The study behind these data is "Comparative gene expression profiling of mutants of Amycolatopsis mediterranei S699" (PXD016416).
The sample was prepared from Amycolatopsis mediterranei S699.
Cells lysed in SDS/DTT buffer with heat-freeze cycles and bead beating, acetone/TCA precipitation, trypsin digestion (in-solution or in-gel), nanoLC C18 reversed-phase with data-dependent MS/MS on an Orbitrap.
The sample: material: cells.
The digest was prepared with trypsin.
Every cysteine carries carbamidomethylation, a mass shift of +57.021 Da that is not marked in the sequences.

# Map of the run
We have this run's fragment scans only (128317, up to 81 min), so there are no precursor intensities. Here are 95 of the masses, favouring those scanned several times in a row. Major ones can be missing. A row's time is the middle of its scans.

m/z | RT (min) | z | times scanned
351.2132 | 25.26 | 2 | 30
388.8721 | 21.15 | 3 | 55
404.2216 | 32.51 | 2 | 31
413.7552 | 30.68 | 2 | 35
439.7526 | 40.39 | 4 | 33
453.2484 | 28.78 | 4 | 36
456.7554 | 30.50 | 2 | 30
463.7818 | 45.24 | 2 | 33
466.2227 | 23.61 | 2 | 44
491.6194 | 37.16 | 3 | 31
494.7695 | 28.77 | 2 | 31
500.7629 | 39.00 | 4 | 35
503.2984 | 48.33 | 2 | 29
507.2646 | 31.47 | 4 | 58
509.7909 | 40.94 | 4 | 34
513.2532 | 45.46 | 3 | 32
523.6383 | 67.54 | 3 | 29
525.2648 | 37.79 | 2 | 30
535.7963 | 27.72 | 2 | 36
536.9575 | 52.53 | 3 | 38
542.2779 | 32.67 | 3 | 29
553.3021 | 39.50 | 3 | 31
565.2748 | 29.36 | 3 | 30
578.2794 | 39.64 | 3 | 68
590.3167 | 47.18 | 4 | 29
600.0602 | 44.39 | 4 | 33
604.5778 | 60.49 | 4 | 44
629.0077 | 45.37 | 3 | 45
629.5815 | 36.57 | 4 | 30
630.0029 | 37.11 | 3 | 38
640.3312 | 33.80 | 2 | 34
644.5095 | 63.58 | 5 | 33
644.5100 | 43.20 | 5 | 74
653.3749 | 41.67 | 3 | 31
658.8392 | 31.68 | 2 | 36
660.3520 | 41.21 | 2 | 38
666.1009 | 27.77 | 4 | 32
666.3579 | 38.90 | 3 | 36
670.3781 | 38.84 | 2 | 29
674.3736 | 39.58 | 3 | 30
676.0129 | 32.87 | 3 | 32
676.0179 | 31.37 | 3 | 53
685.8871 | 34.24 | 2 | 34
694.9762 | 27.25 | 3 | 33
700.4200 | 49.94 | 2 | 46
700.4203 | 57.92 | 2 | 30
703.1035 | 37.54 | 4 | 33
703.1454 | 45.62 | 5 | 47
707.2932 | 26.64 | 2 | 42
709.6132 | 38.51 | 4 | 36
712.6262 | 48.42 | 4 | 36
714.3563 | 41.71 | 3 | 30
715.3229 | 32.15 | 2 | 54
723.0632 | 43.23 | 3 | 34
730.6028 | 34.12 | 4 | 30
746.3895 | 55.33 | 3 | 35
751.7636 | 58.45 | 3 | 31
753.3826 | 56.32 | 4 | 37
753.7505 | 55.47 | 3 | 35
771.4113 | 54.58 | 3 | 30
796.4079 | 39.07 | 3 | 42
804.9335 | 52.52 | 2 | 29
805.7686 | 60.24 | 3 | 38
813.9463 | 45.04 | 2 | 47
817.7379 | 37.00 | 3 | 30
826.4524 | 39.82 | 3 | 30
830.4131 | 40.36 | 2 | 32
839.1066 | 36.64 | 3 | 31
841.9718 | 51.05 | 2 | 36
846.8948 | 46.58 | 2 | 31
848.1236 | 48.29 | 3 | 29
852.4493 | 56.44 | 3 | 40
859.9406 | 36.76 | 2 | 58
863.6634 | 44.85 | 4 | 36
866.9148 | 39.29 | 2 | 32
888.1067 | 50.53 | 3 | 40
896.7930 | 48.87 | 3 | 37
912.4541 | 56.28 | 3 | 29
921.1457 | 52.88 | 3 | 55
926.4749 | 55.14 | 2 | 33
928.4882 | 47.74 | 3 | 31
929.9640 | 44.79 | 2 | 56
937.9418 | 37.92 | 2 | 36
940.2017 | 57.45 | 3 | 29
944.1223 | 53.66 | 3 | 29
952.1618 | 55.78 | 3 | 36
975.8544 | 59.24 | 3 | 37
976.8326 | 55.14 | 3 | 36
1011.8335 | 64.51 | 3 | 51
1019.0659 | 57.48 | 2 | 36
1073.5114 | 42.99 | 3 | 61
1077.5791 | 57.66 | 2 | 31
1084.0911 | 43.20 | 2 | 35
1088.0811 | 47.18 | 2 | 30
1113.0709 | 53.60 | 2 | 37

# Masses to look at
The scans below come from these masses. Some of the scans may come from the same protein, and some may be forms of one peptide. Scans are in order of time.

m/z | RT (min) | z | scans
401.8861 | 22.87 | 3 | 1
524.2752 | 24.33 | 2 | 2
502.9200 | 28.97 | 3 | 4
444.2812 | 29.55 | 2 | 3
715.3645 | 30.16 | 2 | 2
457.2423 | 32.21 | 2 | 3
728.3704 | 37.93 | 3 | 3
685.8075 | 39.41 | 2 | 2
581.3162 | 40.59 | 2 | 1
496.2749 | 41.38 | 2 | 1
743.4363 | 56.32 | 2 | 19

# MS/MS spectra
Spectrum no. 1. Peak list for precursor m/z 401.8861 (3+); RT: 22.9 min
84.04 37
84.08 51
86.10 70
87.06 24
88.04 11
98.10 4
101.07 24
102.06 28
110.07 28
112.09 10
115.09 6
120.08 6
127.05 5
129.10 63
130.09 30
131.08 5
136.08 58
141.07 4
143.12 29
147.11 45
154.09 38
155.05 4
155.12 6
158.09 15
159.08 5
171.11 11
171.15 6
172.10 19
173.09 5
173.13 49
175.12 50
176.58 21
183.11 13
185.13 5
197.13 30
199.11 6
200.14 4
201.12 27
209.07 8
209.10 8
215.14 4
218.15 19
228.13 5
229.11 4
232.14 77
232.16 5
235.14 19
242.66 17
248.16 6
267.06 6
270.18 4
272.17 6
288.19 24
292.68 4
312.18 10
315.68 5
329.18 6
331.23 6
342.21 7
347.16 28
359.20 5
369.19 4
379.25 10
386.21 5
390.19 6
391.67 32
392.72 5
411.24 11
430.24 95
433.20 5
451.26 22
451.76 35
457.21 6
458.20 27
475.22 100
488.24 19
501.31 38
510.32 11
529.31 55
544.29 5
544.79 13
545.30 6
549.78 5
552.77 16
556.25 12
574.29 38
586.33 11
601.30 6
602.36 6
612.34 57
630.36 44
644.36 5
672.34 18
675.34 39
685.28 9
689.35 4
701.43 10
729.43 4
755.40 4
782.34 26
Candidate peptides: {"RTTAVTVQDGR": "99%"}
Peak labels:
475.22: y4
430.24: b4
232.14: y2
612.34: b6-H2O
529.31: b5
175.12: y1
630.36: b6
675.34: y6
501.31: a5
574.29: y5
84.04: Q-NH3 immonium
347.16: y3
458.20: y4-NH3
101.07: Q immonium
158.09: y1-NH3
88.04: D immonium
112.09: R-NH3 immonium
701.43: a7
329.18: int TVQ
457.21: y4-H2O
359.20: b3
315.68: b6++
229.11: y4-H2O++
729.43: b7

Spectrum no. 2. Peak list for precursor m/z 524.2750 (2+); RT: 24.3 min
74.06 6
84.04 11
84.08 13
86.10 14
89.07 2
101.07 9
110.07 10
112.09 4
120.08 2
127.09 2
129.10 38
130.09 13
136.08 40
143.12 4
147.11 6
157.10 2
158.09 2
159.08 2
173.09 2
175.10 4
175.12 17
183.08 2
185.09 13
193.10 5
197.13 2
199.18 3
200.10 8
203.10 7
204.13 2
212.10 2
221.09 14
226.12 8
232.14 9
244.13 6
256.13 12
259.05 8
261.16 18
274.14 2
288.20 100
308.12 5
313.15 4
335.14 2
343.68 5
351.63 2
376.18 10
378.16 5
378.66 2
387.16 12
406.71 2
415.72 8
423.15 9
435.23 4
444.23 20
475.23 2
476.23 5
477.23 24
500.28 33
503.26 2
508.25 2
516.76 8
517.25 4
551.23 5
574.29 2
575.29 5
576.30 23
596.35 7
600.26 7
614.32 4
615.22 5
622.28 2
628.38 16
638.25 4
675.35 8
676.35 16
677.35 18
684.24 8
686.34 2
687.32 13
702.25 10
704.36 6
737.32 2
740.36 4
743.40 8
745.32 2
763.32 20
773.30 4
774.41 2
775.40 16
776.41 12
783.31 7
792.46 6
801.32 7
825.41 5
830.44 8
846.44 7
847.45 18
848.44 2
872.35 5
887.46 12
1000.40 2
Relative to scan 1, this peptide measures about 156.10 Da lighter. Shared peaks include scan 1's y1, y2, y4, y5 and y6. Moved by the same mass: that scan's b3 to 203.10 (b2 here), b4 to 274.14 (b3 here).
Candidate peptides: {"TTAVTVQDGR": "90%"}
Peak labels:
175.12: y1
185.09: b2-H2O
256.13: b3-H2O
84.04: Q-NH3 immonium
232.14: y2
101.07: Q immonium
675.35: y6
203.10: b2
74.06: a1
175.10: a2
112.09: R-NH3 immonium
158.09: y1-NH3
574.29: y5
274.14: b3
475.23: y4
774.41: y7

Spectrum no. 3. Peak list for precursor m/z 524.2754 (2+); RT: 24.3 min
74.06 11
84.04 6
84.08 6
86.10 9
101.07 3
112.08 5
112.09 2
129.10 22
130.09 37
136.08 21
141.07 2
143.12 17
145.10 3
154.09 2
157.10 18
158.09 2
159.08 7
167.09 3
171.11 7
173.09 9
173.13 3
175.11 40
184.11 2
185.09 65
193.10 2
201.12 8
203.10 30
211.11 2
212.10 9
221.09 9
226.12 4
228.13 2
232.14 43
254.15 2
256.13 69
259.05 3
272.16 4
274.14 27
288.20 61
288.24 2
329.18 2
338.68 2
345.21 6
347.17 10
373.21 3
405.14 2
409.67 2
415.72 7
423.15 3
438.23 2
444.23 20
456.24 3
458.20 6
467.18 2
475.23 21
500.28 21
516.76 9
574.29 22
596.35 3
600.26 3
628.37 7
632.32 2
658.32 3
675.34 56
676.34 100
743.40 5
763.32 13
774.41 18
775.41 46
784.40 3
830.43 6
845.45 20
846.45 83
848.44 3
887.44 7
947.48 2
The same precursor as scan 2 and at about the same time. Recurring here: that scan's b2, b3, y2, y4, y5, y6 and y7.
Candidate peptides: {"TTAVTVQDGR": "99%"}
Peak labels:
256.13: b3-H2O
185.09: b2-H2O
675.34: y6
232.14: y2
175.11: a2
203.10: b2
274.14: b3
574.29: y5
475.23: y4
845.45: y8
774.41: y7
143.12: int AV-CO
74.06: a1
347.17: y3
173.09: int TA
201.12: int VT
171.11: int AV
345.21: a4
84.04: Q-NH3 immonium
458.20: y4-NH3
272.16: int TAV
101.07: Q immonium
173.13: int VT-CO
373.21: b4
145.10: int TA-CO
456.24: b5-H2O
254.15: int TAV-H2O
112.09: R-NH3 immonium
158.09: y1-NH3
228.13: int VQ
329.18: int TVQ

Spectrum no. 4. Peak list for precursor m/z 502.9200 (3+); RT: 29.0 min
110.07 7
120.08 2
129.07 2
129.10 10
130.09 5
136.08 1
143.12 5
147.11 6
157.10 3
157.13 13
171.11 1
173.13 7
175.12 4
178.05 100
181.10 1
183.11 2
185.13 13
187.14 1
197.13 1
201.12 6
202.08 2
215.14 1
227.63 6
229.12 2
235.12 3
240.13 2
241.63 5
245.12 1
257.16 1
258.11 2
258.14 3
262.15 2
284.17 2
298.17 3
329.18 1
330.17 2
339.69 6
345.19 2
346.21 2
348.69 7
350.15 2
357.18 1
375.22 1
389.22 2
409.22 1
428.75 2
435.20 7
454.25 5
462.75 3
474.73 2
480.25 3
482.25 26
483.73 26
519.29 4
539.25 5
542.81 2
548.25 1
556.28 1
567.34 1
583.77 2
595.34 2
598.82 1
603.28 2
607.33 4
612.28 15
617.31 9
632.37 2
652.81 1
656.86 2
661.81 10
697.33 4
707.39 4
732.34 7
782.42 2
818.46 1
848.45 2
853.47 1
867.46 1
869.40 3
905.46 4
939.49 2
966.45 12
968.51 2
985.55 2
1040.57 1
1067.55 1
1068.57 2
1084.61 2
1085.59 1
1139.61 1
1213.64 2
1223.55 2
Candidate peptides: {"IAVGAEPHDHAFSR": "99%"}
Peak labels:
483.73: y8++
612.28: y11++
157.13: a2
185.13: b2
966.45: y8
661.81: y12++
617.31: y5
732.34: y6
435.20: y7++
110.07: H immonium
539.25: y9-H2O++
175.12: y1
697.33: y13++
480.25: y4
869.40: y7
583.77: y10++
350.15: int PHD
603.28: y11-H2O++
474.73: y8-H2O++
1223.55: y11
258.11: int GAE
262.15: y2
120.08: F immonium
357.18: int VGAE
652.81: y12-H2O++
548.25: y9++
245.12: y2-NH3
409.22: y3
Another precursor seems to contribute: VGDTISAVSR [z=2] - b2 157.10, y5 519.29, y6 632.37, y8 848.45, y9 905.46

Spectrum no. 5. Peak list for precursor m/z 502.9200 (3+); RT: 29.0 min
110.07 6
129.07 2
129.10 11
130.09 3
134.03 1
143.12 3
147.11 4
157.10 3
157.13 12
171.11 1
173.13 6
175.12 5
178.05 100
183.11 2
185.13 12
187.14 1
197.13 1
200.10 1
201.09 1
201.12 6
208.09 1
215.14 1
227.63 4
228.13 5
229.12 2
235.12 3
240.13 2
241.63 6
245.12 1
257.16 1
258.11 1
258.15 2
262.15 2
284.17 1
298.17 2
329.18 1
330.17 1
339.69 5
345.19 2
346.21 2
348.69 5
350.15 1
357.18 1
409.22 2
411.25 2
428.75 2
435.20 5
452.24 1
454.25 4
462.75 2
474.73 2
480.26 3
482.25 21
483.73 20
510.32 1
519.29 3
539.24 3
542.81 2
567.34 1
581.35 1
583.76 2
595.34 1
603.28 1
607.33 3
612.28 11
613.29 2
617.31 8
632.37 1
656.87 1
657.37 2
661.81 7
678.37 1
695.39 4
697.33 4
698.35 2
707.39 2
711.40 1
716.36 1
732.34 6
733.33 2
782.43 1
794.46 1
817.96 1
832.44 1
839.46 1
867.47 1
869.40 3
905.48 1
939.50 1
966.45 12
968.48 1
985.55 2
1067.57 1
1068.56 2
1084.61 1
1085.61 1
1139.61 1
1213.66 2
The same precursor as scan 4 and at about the same time. Recurring here: that scan's y7, y7++, y8, y8++, y10++, y11++, y12++ and y13++.
Candidate peptides: {"IAVGAEPHDHAFSR": "99%"}
Peak labels:
483.73: y8++
185.13: b2
966.45: y8
157.13: a2
612.28: y11++
617.31: y5
661.81: y12++
110.07: H immonium
732.34: y6
175.12: y1
435.20: y7++
228.13: int AVG
697.33: y13++
869.40: y7
539.24: y9-H2O++
480.26: y4
583.76: y10++
262.15: y2
474.73: y8-H2O++
409.22: y3
258.11: int GAE
603.28: y11-H2O++
350.15: int PHD
245.12: y2-NH3
357.18: int VGAE

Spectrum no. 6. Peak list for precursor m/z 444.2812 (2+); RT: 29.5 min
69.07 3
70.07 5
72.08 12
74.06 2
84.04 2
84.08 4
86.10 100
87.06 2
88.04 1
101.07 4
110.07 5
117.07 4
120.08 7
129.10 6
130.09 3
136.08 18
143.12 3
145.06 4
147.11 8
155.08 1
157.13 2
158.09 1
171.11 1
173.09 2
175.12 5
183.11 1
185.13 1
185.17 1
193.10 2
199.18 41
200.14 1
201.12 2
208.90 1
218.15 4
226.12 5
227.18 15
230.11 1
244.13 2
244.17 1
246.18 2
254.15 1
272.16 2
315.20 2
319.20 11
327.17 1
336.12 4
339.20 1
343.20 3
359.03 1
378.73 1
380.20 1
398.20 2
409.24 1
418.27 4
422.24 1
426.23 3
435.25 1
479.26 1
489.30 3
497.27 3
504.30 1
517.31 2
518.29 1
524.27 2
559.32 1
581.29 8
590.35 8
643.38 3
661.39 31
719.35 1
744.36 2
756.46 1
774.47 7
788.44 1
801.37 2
Candidate peptides: {"ILATAVTAK": "99%"}
Peak labels:
86.10: L/I immonium
199.18: a2
661.39: y7
227.18: b2
72.08: V immonium
319.20: y3
590.35: y6
147.11: y1
774.47: y8
129.10: y1-H2O
226.12: int ATA-H2O
84.08: K-NH3 immonium
418.27: y4
218.15: y2
489.30: y5
643.38: y7-H2O
130.09: y1-NH3
143.12: int AV-CO
343.20: int ATAV
74.06: T immonium
173.09: int AT
157.13: int LA-CO
201.12: y2-NH3
244.13: int ATA
272.16: int TAV
185.13: int LA
171.11: int AV
254.15: int TAV-H2O
200.14: y2-H2O
756.46: y8-H2O
155.08: int AT-H2O
378.73: y8-H2O++

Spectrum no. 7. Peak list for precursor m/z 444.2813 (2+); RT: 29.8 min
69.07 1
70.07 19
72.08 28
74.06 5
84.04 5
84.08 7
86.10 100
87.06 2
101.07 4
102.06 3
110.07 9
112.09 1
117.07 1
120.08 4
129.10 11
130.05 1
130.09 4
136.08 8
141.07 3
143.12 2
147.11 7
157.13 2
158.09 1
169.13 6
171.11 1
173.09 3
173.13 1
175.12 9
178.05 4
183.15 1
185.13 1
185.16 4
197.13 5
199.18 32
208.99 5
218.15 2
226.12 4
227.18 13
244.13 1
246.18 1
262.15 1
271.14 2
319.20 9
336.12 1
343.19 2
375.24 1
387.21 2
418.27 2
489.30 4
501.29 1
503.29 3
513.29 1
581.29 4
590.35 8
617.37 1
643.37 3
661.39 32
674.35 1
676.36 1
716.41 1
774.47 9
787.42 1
The same precursor as scan 6 and at about the same time. The peaks in common include scan 6's y1, y2, y3, y4, y5, y6, y7 and y8.
Candidate peptides: {"ILATAVTAK": "99%"}
Peak labels:
86.10: L/I immonium
199.18: a2
661.39: y7
72.08: V immonium
227.18: b2
129.10: y1-H2O
319.20: y3
774.47: y8
590.35: y6
84.08: K-NH3 immonium
147.11: y1
74.06: T immonium
226.12: int ATA-H2O
489.30: y5
130.09: y1-NH3
643.37: y7-H2O
173.09: int AT
418.27: y4
218.15: y2
157.13: int LA-CO
143.12: int AV-CO
244.13: int ATA
171.11: int AV
185.13: int LA

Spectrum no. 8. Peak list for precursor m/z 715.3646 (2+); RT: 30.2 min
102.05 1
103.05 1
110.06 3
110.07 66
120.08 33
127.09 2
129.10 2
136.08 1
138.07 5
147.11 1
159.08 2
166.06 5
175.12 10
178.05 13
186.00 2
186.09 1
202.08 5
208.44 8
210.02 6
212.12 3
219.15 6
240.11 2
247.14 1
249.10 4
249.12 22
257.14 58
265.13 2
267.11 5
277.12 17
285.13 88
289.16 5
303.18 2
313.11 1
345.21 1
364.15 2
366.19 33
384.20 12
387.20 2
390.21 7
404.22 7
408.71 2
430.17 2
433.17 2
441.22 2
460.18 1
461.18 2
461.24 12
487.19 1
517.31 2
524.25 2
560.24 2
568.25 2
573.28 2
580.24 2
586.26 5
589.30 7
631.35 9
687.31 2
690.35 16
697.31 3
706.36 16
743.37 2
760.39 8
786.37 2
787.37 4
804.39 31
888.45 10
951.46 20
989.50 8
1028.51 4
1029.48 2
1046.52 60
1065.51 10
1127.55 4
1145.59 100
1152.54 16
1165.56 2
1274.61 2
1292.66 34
Candidate peptides: {"HFVGTQENITGAR": "99%"}
Peak labels:
1145.59: y11
285.13: b2
110.07: H immonium
1046.52: y10
257.14: a2
1292.66: y12
366.19: b3-H2O
120.08: F immonium
706.36: precursor-H2O++
384.20: b3
175.12: y1
888.45: y8
631.35: y6
989.50: y9
760.39: y7
404.22: y4
219.15: int FV-CO
1028.51: y10-H2O
1127.55: b10
303.18: y3
743.37: y7-NH3
387.20: y4-NH3
159.08: int GT
441.22: b4
517.31: y5
247.14: int FV
102.05: E immonium
Another precursor seems to contribute: FESNFNTQATNR [z=2] - b2 277.12, y2 289.16, b3 364.15, y3 390.21, y4 461.24, y6 690.35, y7 804.39, y8 951.46, y9 1065.51, y10 1152.54

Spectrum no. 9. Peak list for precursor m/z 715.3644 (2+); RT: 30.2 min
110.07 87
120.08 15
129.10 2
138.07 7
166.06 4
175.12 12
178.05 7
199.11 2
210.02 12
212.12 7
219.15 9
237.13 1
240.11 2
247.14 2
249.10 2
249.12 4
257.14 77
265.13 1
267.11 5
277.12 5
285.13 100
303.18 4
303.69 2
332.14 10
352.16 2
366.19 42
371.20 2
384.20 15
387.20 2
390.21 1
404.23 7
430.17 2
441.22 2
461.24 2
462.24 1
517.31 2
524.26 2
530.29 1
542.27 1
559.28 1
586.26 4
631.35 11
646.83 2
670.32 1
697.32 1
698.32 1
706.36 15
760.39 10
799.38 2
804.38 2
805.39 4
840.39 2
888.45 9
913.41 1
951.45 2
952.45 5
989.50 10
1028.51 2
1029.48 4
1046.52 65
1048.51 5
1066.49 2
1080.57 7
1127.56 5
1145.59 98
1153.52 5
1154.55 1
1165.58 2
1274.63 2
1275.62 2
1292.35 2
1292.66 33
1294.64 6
The same precursor as scan 8 and at about the same time. Recurring here: scan 8's y5, y6, y7, y8, y9, y10, y11 and y12.
Candidate peptides: {"HFVGTQENITGAR": "99%"}
Peak labels:
285.13: b2
1145.59: y11
110.07: H immonium
257.14: a2
1046.52: y10
366.19: b3-H2O
1292.66: y12
120.08: F immonium
706.36: precursor-H2O++
384.20: b3
175.12: y1
631.35: y6
760.39: y7
989.50: y9
888.45: y8
219.15: int FV-CO
404.23: y4
1127.56: b10
303.18: y3
1029.48: y10-NH3
1028.51: y10-H2O
441.22: b4
517.31: y5
387.20: y4-NH3
646.83: y12++
247.14: int FV
799.38: b7
1275.62: y12-NH3
1274.63: y12-H2O
524.26: b5-H2O
913.41: b8
542.27: b5

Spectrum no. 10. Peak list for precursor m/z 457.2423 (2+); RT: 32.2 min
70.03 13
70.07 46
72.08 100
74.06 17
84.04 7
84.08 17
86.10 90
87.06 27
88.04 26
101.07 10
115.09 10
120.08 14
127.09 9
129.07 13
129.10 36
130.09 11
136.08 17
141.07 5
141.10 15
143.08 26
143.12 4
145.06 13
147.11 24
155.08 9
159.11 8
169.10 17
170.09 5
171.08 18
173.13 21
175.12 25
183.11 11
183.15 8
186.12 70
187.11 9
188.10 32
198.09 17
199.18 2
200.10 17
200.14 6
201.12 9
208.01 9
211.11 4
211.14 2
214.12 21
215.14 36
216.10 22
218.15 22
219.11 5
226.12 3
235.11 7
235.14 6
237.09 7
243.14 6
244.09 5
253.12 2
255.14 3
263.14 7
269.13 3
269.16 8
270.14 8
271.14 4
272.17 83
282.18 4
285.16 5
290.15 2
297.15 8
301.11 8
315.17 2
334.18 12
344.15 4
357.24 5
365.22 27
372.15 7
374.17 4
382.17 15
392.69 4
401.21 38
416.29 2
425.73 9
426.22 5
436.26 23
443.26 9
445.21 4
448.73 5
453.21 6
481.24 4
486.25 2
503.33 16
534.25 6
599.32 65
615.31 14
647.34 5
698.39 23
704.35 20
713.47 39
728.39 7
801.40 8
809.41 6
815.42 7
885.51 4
Candidate peptides: {"NTVYAFAK": "99%"}
Peak labels:
72.08: V immonium
599.32: y5
129.10: y1-H2O
188.10: a2
87.06: a1
365.22: y3
147.11: y1
436.26: y4
698.39: y6
218.15: y2
216.10: b2
198.09: b2-H2O
84.08: K-NH3 immonium
74.06: T immonium
136.08: Y immonium
382.17: int YAF
120.08: F immonium
334.18: int VYA
130.09: y1-NH3
201.12: y2-NH3
297.15: b3-H2O
200.14: y2-H2O
453.21: int YAFA
481.24: int VYAF
315.17: b3
290.15: int AFA

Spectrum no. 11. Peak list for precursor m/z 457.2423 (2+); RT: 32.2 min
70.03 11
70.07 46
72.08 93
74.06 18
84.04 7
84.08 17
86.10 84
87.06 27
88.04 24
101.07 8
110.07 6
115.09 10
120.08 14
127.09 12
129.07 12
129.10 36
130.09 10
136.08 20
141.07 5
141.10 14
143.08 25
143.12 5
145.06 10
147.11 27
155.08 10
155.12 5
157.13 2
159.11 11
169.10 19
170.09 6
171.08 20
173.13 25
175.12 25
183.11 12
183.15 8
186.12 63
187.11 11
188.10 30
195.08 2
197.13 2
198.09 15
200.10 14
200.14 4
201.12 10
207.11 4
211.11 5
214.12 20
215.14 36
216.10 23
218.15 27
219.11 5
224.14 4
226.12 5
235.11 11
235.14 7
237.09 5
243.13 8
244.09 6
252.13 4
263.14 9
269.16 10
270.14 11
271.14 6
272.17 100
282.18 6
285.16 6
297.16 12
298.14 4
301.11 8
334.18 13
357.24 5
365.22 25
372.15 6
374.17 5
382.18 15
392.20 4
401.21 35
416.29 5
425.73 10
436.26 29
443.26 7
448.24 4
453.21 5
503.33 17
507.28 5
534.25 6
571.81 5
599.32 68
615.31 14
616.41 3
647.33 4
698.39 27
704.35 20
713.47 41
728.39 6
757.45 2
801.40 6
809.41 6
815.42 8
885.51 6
Same precursor as scan 10 and at about the same time. Recurring here: scan 10's b2, y1, y2, y3, y4, y5 and y6.
Candidate peptides: {"NTVYAFAK": "99%"}
Peak labels:
72.08: V immonium
599.32: y5
129.10: y1-H2O
188.10: a2
436.26: y4
87.06: a1
698.39: y6
147.11: y1
218.15: y2
365.22: y3
216.10: b2
136.08: Y immonium
74.06: T immonium
84.08: K-NH3 immonium
198.09: b2-H2O
382.18: int YAF
120.08: F immonium
334.18: int VYA
297.16: b3-H2O
130.09: y1-NH3
201.12: y2-NH3
453.21: int YAFA
448.24: precursor-H2O++
298.14: b3-NH3
200.14: y2-H2O

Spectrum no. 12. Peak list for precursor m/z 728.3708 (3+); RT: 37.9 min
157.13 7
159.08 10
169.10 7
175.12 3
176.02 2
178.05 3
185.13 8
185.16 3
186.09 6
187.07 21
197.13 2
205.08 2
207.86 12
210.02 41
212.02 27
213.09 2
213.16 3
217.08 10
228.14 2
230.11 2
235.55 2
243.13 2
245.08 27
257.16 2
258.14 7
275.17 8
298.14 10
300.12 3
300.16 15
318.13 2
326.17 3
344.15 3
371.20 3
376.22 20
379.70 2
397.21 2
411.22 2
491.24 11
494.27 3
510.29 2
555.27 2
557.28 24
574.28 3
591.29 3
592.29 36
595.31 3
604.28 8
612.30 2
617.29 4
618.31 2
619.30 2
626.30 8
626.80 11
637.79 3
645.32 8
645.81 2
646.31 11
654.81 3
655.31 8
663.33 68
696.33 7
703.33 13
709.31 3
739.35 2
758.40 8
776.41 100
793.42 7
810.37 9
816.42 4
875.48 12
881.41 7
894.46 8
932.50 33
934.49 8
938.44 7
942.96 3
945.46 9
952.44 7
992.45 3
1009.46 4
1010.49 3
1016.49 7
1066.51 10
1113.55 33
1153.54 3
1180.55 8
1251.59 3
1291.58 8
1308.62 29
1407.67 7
Candidate peptides: {"GELAATHLTGDNAGVLATDTQK": "99%"}
Peak labels:
776.41: y7
663.33: y6
592.29: y5
932.50: y9
1308.62: b14
187.07: b2
376.22: y3
300.16: b3
875.48: y8
491.24: y4
646.31: y6-NH3
1066.51: b11
217.08: int TD
159.08: a2
645.32: y13++
185.13: int LA
894.46: b9
1291.58: b14-NH3
275.17: y2
758.40: y7-H2O
1180.55: b12
626.30: b13++
793.42: b8
258.14: y2-NH3
1407.67: b15
157.13: int LA-CO
186.09: int NA
617.29: b13-H2O++
1251.59: b13
654.81: b14++
300.12: int TDT-H2O
185.16: int VL-CO
574.28: y5-H2O
1010.49: b21-NH3++
213.16: int VL
371.20: b4
230.11: int TQ
645.81: b14-H2O++
379.70: y7-H2O++
257.16: y2-H2O
243.13: int EL
397.21: b8++
318.13: int TDT

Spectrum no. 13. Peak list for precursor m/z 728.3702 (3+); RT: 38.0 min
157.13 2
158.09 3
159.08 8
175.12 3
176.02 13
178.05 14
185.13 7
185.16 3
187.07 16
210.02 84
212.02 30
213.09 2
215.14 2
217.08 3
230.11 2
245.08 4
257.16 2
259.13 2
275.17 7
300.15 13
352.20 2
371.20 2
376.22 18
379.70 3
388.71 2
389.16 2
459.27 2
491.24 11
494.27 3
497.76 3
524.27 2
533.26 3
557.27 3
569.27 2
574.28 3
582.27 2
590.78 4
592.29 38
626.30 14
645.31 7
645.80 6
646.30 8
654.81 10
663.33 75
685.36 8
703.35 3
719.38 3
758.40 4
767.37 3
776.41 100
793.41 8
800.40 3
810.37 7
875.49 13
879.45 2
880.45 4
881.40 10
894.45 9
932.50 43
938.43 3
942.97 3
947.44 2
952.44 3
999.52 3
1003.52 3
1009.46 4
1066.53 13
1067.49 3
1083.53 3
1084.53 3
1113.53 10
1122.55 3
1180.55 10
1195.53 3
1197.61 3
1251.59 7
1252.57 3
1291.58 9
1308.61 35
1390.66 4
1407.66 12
Same precursor as scan 12 and at about the same time. Recurring here: scan 12's y3, y4, y5, y6, y7, y8, y9 and y13++.
Candidate peptides: {"GELAATHLTGDNAGVLATDTQK": "99%"}
Peak labels:
776.41: y7
663.33: y6
932.50: y9
592.29: y5
1308.61: b14
376.22: y3
187.07: b2
626.30: b13++
300.15: b3
875.49: y8
1066.53: b11
1407.66: b15
491.24: y4
1180.55: b12
654.81: b14++
894.45: b9
1291.58: b14-NH3
159.08: a2
793.41: b8
646.30: y6-NH3
1251.59: b13
185.13: int LA
275.17: y2
645.31: y13++
645.80: b14-H2O++
590.78: b12++
1390.66: y14
758.40: y7-H2O
217.08: int TD
379.70: y7-H2O++
574.28: y5-H2O
1003.52: y10
352.20: int THL
371.20: b4
157.13: int LA-CO
230.11: int TQ
582.27: b12-NH3++
389.16: int ATDT
388.71: y7++
257.16: y2-H2O
215.14: int LT

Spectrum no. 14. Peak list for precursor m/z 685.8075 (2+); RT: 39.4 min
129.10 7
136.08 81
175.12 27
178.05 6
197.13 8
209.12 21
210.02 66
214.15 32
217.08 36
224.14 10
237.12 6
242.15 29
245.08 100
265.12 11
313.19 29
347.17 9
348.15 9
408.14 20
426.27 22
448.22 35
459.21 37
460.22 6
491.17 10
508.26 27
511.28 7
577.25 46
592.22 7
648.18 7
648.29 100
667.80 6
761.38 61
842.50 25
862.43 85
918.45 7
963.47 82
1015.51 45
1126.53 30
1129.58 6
Candidate peptides: {"DEYTTLAETGDR": "99%"}
Peak labels:
648.29: y6
245.08: b2
862.43: y8
963.47: y9
136.08: Y immonium
761.38: y7
577.25: y5
217.08: a2
448.22: y4
1126.53: y10
175.12: y1
408.14: b3
265.12: int YT
491.17: b4-H2O
347.17: y3
592.22: b5-H2O
237.12: int YT-CO

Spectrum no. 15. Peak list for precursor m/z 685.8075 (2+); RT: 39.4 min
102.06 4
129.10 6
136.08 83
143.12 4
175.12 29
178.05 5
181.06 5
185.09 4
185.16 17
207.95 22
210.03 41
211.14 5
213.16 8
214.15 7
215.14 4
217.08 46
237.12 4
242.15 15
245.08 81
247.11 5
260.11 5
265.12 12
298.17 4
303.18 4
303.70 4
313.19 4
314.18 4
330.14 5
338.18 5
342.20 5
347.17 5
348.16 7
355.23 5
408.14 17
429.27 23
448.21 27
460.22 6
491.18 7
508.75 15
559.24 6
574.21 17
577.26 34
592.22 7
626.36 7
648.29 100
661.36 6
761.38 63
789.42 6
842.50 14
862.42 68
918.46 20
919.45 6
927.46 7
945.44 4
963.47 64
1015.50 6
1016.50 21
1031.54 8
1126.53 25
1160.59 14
Same precursor as scan 14 and at about the same time. The peaks in common include scan 14's y3, y4, y5, y6, y7, y8, y9 and y10.
Candidate peptides: {"DEYTTLAETGDR": "99%"}
Peak labels:
648.29: y6
136.08: Y immonium
245.08: b2
862.42: y8
963.47: y9
761.38: y7
217.08: a2
577.26: y5
175.12: y1
448.21: y4
1126.53: y10
408.14: b3
265.12: int YT
491.18: b4-H2O
592.22: b5-H2O
559.24: y5-H2O
330.14: y3-NH3
347.17: y3
247.11: int YT-H2O
102.06: E immonium
237.12: int YT-CO
215.14: int TL

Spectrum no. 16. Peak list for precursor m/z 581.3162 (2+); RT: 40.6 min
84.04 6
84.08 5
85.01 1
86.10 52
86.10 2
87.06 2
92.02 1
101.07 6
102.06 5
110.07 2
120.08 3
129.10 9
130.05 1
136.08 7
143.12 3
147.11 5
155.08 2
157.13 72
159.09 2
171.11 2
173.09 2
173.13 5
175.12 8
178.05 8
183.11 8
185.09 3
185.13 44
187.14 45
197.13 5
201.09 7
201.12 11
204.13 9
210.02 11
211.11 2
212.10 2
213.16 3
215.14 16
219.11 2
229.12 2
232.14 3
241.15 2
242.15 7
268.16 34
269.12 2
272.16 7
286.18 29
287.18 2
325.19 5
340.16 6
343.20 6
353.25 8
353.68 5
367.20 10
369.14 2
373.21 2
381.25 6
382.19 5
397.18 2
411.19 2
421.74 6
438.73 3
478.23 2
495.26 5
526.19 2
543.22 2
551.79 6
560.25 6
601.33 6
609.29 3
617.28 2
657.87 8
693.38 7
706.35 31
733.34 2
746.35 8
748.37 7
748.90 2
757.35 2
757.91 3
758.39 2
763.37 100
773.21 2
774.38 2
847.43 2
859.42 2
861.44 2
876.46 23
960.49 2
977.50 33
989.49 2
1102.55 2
Candidate peptides: {"AITLGPNQYGK": "99%"}
Peak labels:
763.37: y7
157.13: a2
86.10: L/I immonium
187.14: int IT-CO
185.13: b2
268.16: b3-H2O
977.50: y9
706.35: y6
286.18: b3
876.46: y8
215.14: int IT
367.20: y3
129.10: y1-H2O
204.13: y2
746.35: y7-NH3
136.08: Y immonium
272.16: int TLG
101.07: Q immonium
381.25: b4-H2O
560.25: int PNQYG
84.04: Q-NH3 immonium
495.26: y4
382.19: y7++
84.08: K-NH3 immonium
197.13: int IT-H2O
353.68: y6++
147.11: y1
438.73: y8++
609.29: y5
143.12: int LG-CO
397.18: int GPNQ
212.10: int PN
171.11: int LG
478.23: y4-NH3
155.08: int GP
87.06: N immonium
269.12: int GPN

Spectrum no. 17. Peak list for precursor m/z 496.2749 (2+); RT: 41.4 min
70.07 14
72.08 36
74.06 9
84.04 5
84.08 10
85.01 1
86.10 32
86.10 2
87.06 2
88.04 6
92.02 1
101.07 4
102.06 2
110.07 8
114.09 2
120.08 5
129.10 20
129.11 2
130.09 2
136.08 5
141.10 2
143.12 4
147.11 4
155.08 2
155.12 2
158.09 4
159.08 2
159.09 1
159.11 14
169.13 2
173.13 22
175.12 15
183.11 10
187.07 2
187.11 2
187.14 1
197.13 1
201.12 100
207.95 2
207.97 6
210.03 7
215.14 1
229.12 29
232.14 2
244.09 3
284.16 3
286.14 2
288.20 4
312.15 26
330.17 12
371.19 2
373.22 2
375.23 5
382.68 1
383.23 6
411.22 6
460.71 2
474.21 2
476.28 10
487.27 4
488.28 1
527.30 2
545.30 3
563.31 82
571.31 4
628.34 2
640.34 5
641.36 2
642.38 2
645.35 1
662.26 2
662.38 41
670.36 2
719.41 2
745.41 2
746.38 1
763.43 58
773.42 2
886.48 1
Candidate peptides: {"DLTVSTSLR": "99%"}
Peak labels:
201.12: a2
563.31: y5
763.43: y7
662.38: y6
72.08: V immonium
86.10: L/I immonium
229.12: b2
312.15: b3-H2O
175.12: y1
159.11: int VS-CO
330.17: b3
476.28: y4
74.06: T immonium
88.04: a1
411.22: b4-H2O
375.23: y3
487.27: precursor-H2O++
288.20: y2
158.09: y1-NH3
545.30: y5-H2O
745.41: y7-H2O
373.22: y7-H2O++
187.11: int VS
129.11: R immonium
645.35: y6-NH3
215.14: int LT
187.14: int LT-CO
197.13: int LT-H2O

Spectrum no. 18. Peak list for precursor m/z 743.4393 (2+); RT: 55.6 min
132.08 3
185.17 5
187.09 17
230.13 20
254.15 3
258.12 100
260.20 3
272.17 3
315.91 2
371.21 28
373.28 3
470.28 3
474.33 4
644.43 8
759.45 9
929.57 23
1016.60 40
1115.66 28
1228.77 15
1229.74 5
Candidate peptides: {"AWIVSGIDGLTLLK": "99%"}
Peak labels:
258.12: b2
1016.60: y10
371.21: b3
1115.66: y11
929.57: y9
230.13: a2
1228.77: y12
759.45: y7
644.43: y6
474.33: y4
260.20: y2
470.28: b4
373.28: y3

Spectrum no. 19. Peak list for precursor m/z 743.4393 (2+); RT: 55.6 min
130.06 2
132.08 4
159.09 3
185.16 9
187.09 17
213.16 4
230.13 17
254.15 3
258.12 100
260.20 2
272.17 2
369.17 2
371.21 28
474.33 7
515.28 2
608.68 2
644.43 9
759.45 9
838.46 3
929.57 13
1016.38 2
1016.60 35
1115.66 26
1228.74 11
The same precursor as scan 18 and at about the same time. Recurring here: that scan's b3, y2, y4, y6, y7, y9, y10 and y11.
Candidate peptides: {"AWIVSGIDGLTLLK": "99%"}
Peak labels:
258.12: b2
1016.60: y10
371.21: b3
1115.66: y11
230.13: a2
929.57: y9
1228.74: y12
759.45: y7
185.16: int IV-CO
644.43: y6
474.33: y4
213.16: int IV
159.09: W immonium
260.20: y2

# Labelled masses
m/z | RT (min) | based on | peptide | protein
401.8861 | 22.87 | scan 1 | RTTAVTVQDGR | Uricase (A0A9R0NTN8)
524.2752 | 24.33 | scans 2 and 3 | TTAVTVQDGR | Uricase (A0A9R0NTN8)
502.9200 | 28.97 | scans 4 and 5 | IAVGAEPHDHAFSR | Uricase (A0A9R0NTN8)
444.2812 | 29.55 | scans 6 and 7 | ILATAVTAK | Uricase (A0A9R0NTN8)
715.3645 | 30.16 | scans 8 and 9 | HFVGTQENITGAR | Uricase (A0A9R0NTN8)
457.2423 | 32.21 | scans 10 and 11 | NTVYAFAK | Uricase (A0A9R0NTN8)
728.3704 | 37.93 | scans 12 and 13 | GELAATHLTGDNAGVLATDTQK | Uricase (A0A9R0NTN8)
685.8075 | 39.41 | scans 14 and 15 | DEYTTLAETGDR | Uricase (A0A9R0NTN8)
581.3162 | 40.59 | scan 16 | AITLGPNQYGK | Uricase (A0A9R0NTN8)
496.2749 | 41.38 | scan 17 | DLTVSTSLR | Uricase (A0A9R0NTN8)
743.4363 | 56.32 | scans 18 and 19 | AWIVSGIDGLTLLK | Uricase (A0A9R0NTN8)

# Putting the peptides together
- Scans 1, 2, 3, 4, 5, 6, 7, 8, 9, 10, 11, 12, 13, 14, 15, 16, 17, 18 and 19: 11 peptides of Uricase (RAM_09770, A0A9R0NTN8). These scans cover residues 2-12, 31-69, 86-98, 109-122, 128-152 and 164-184 of its 293 residues.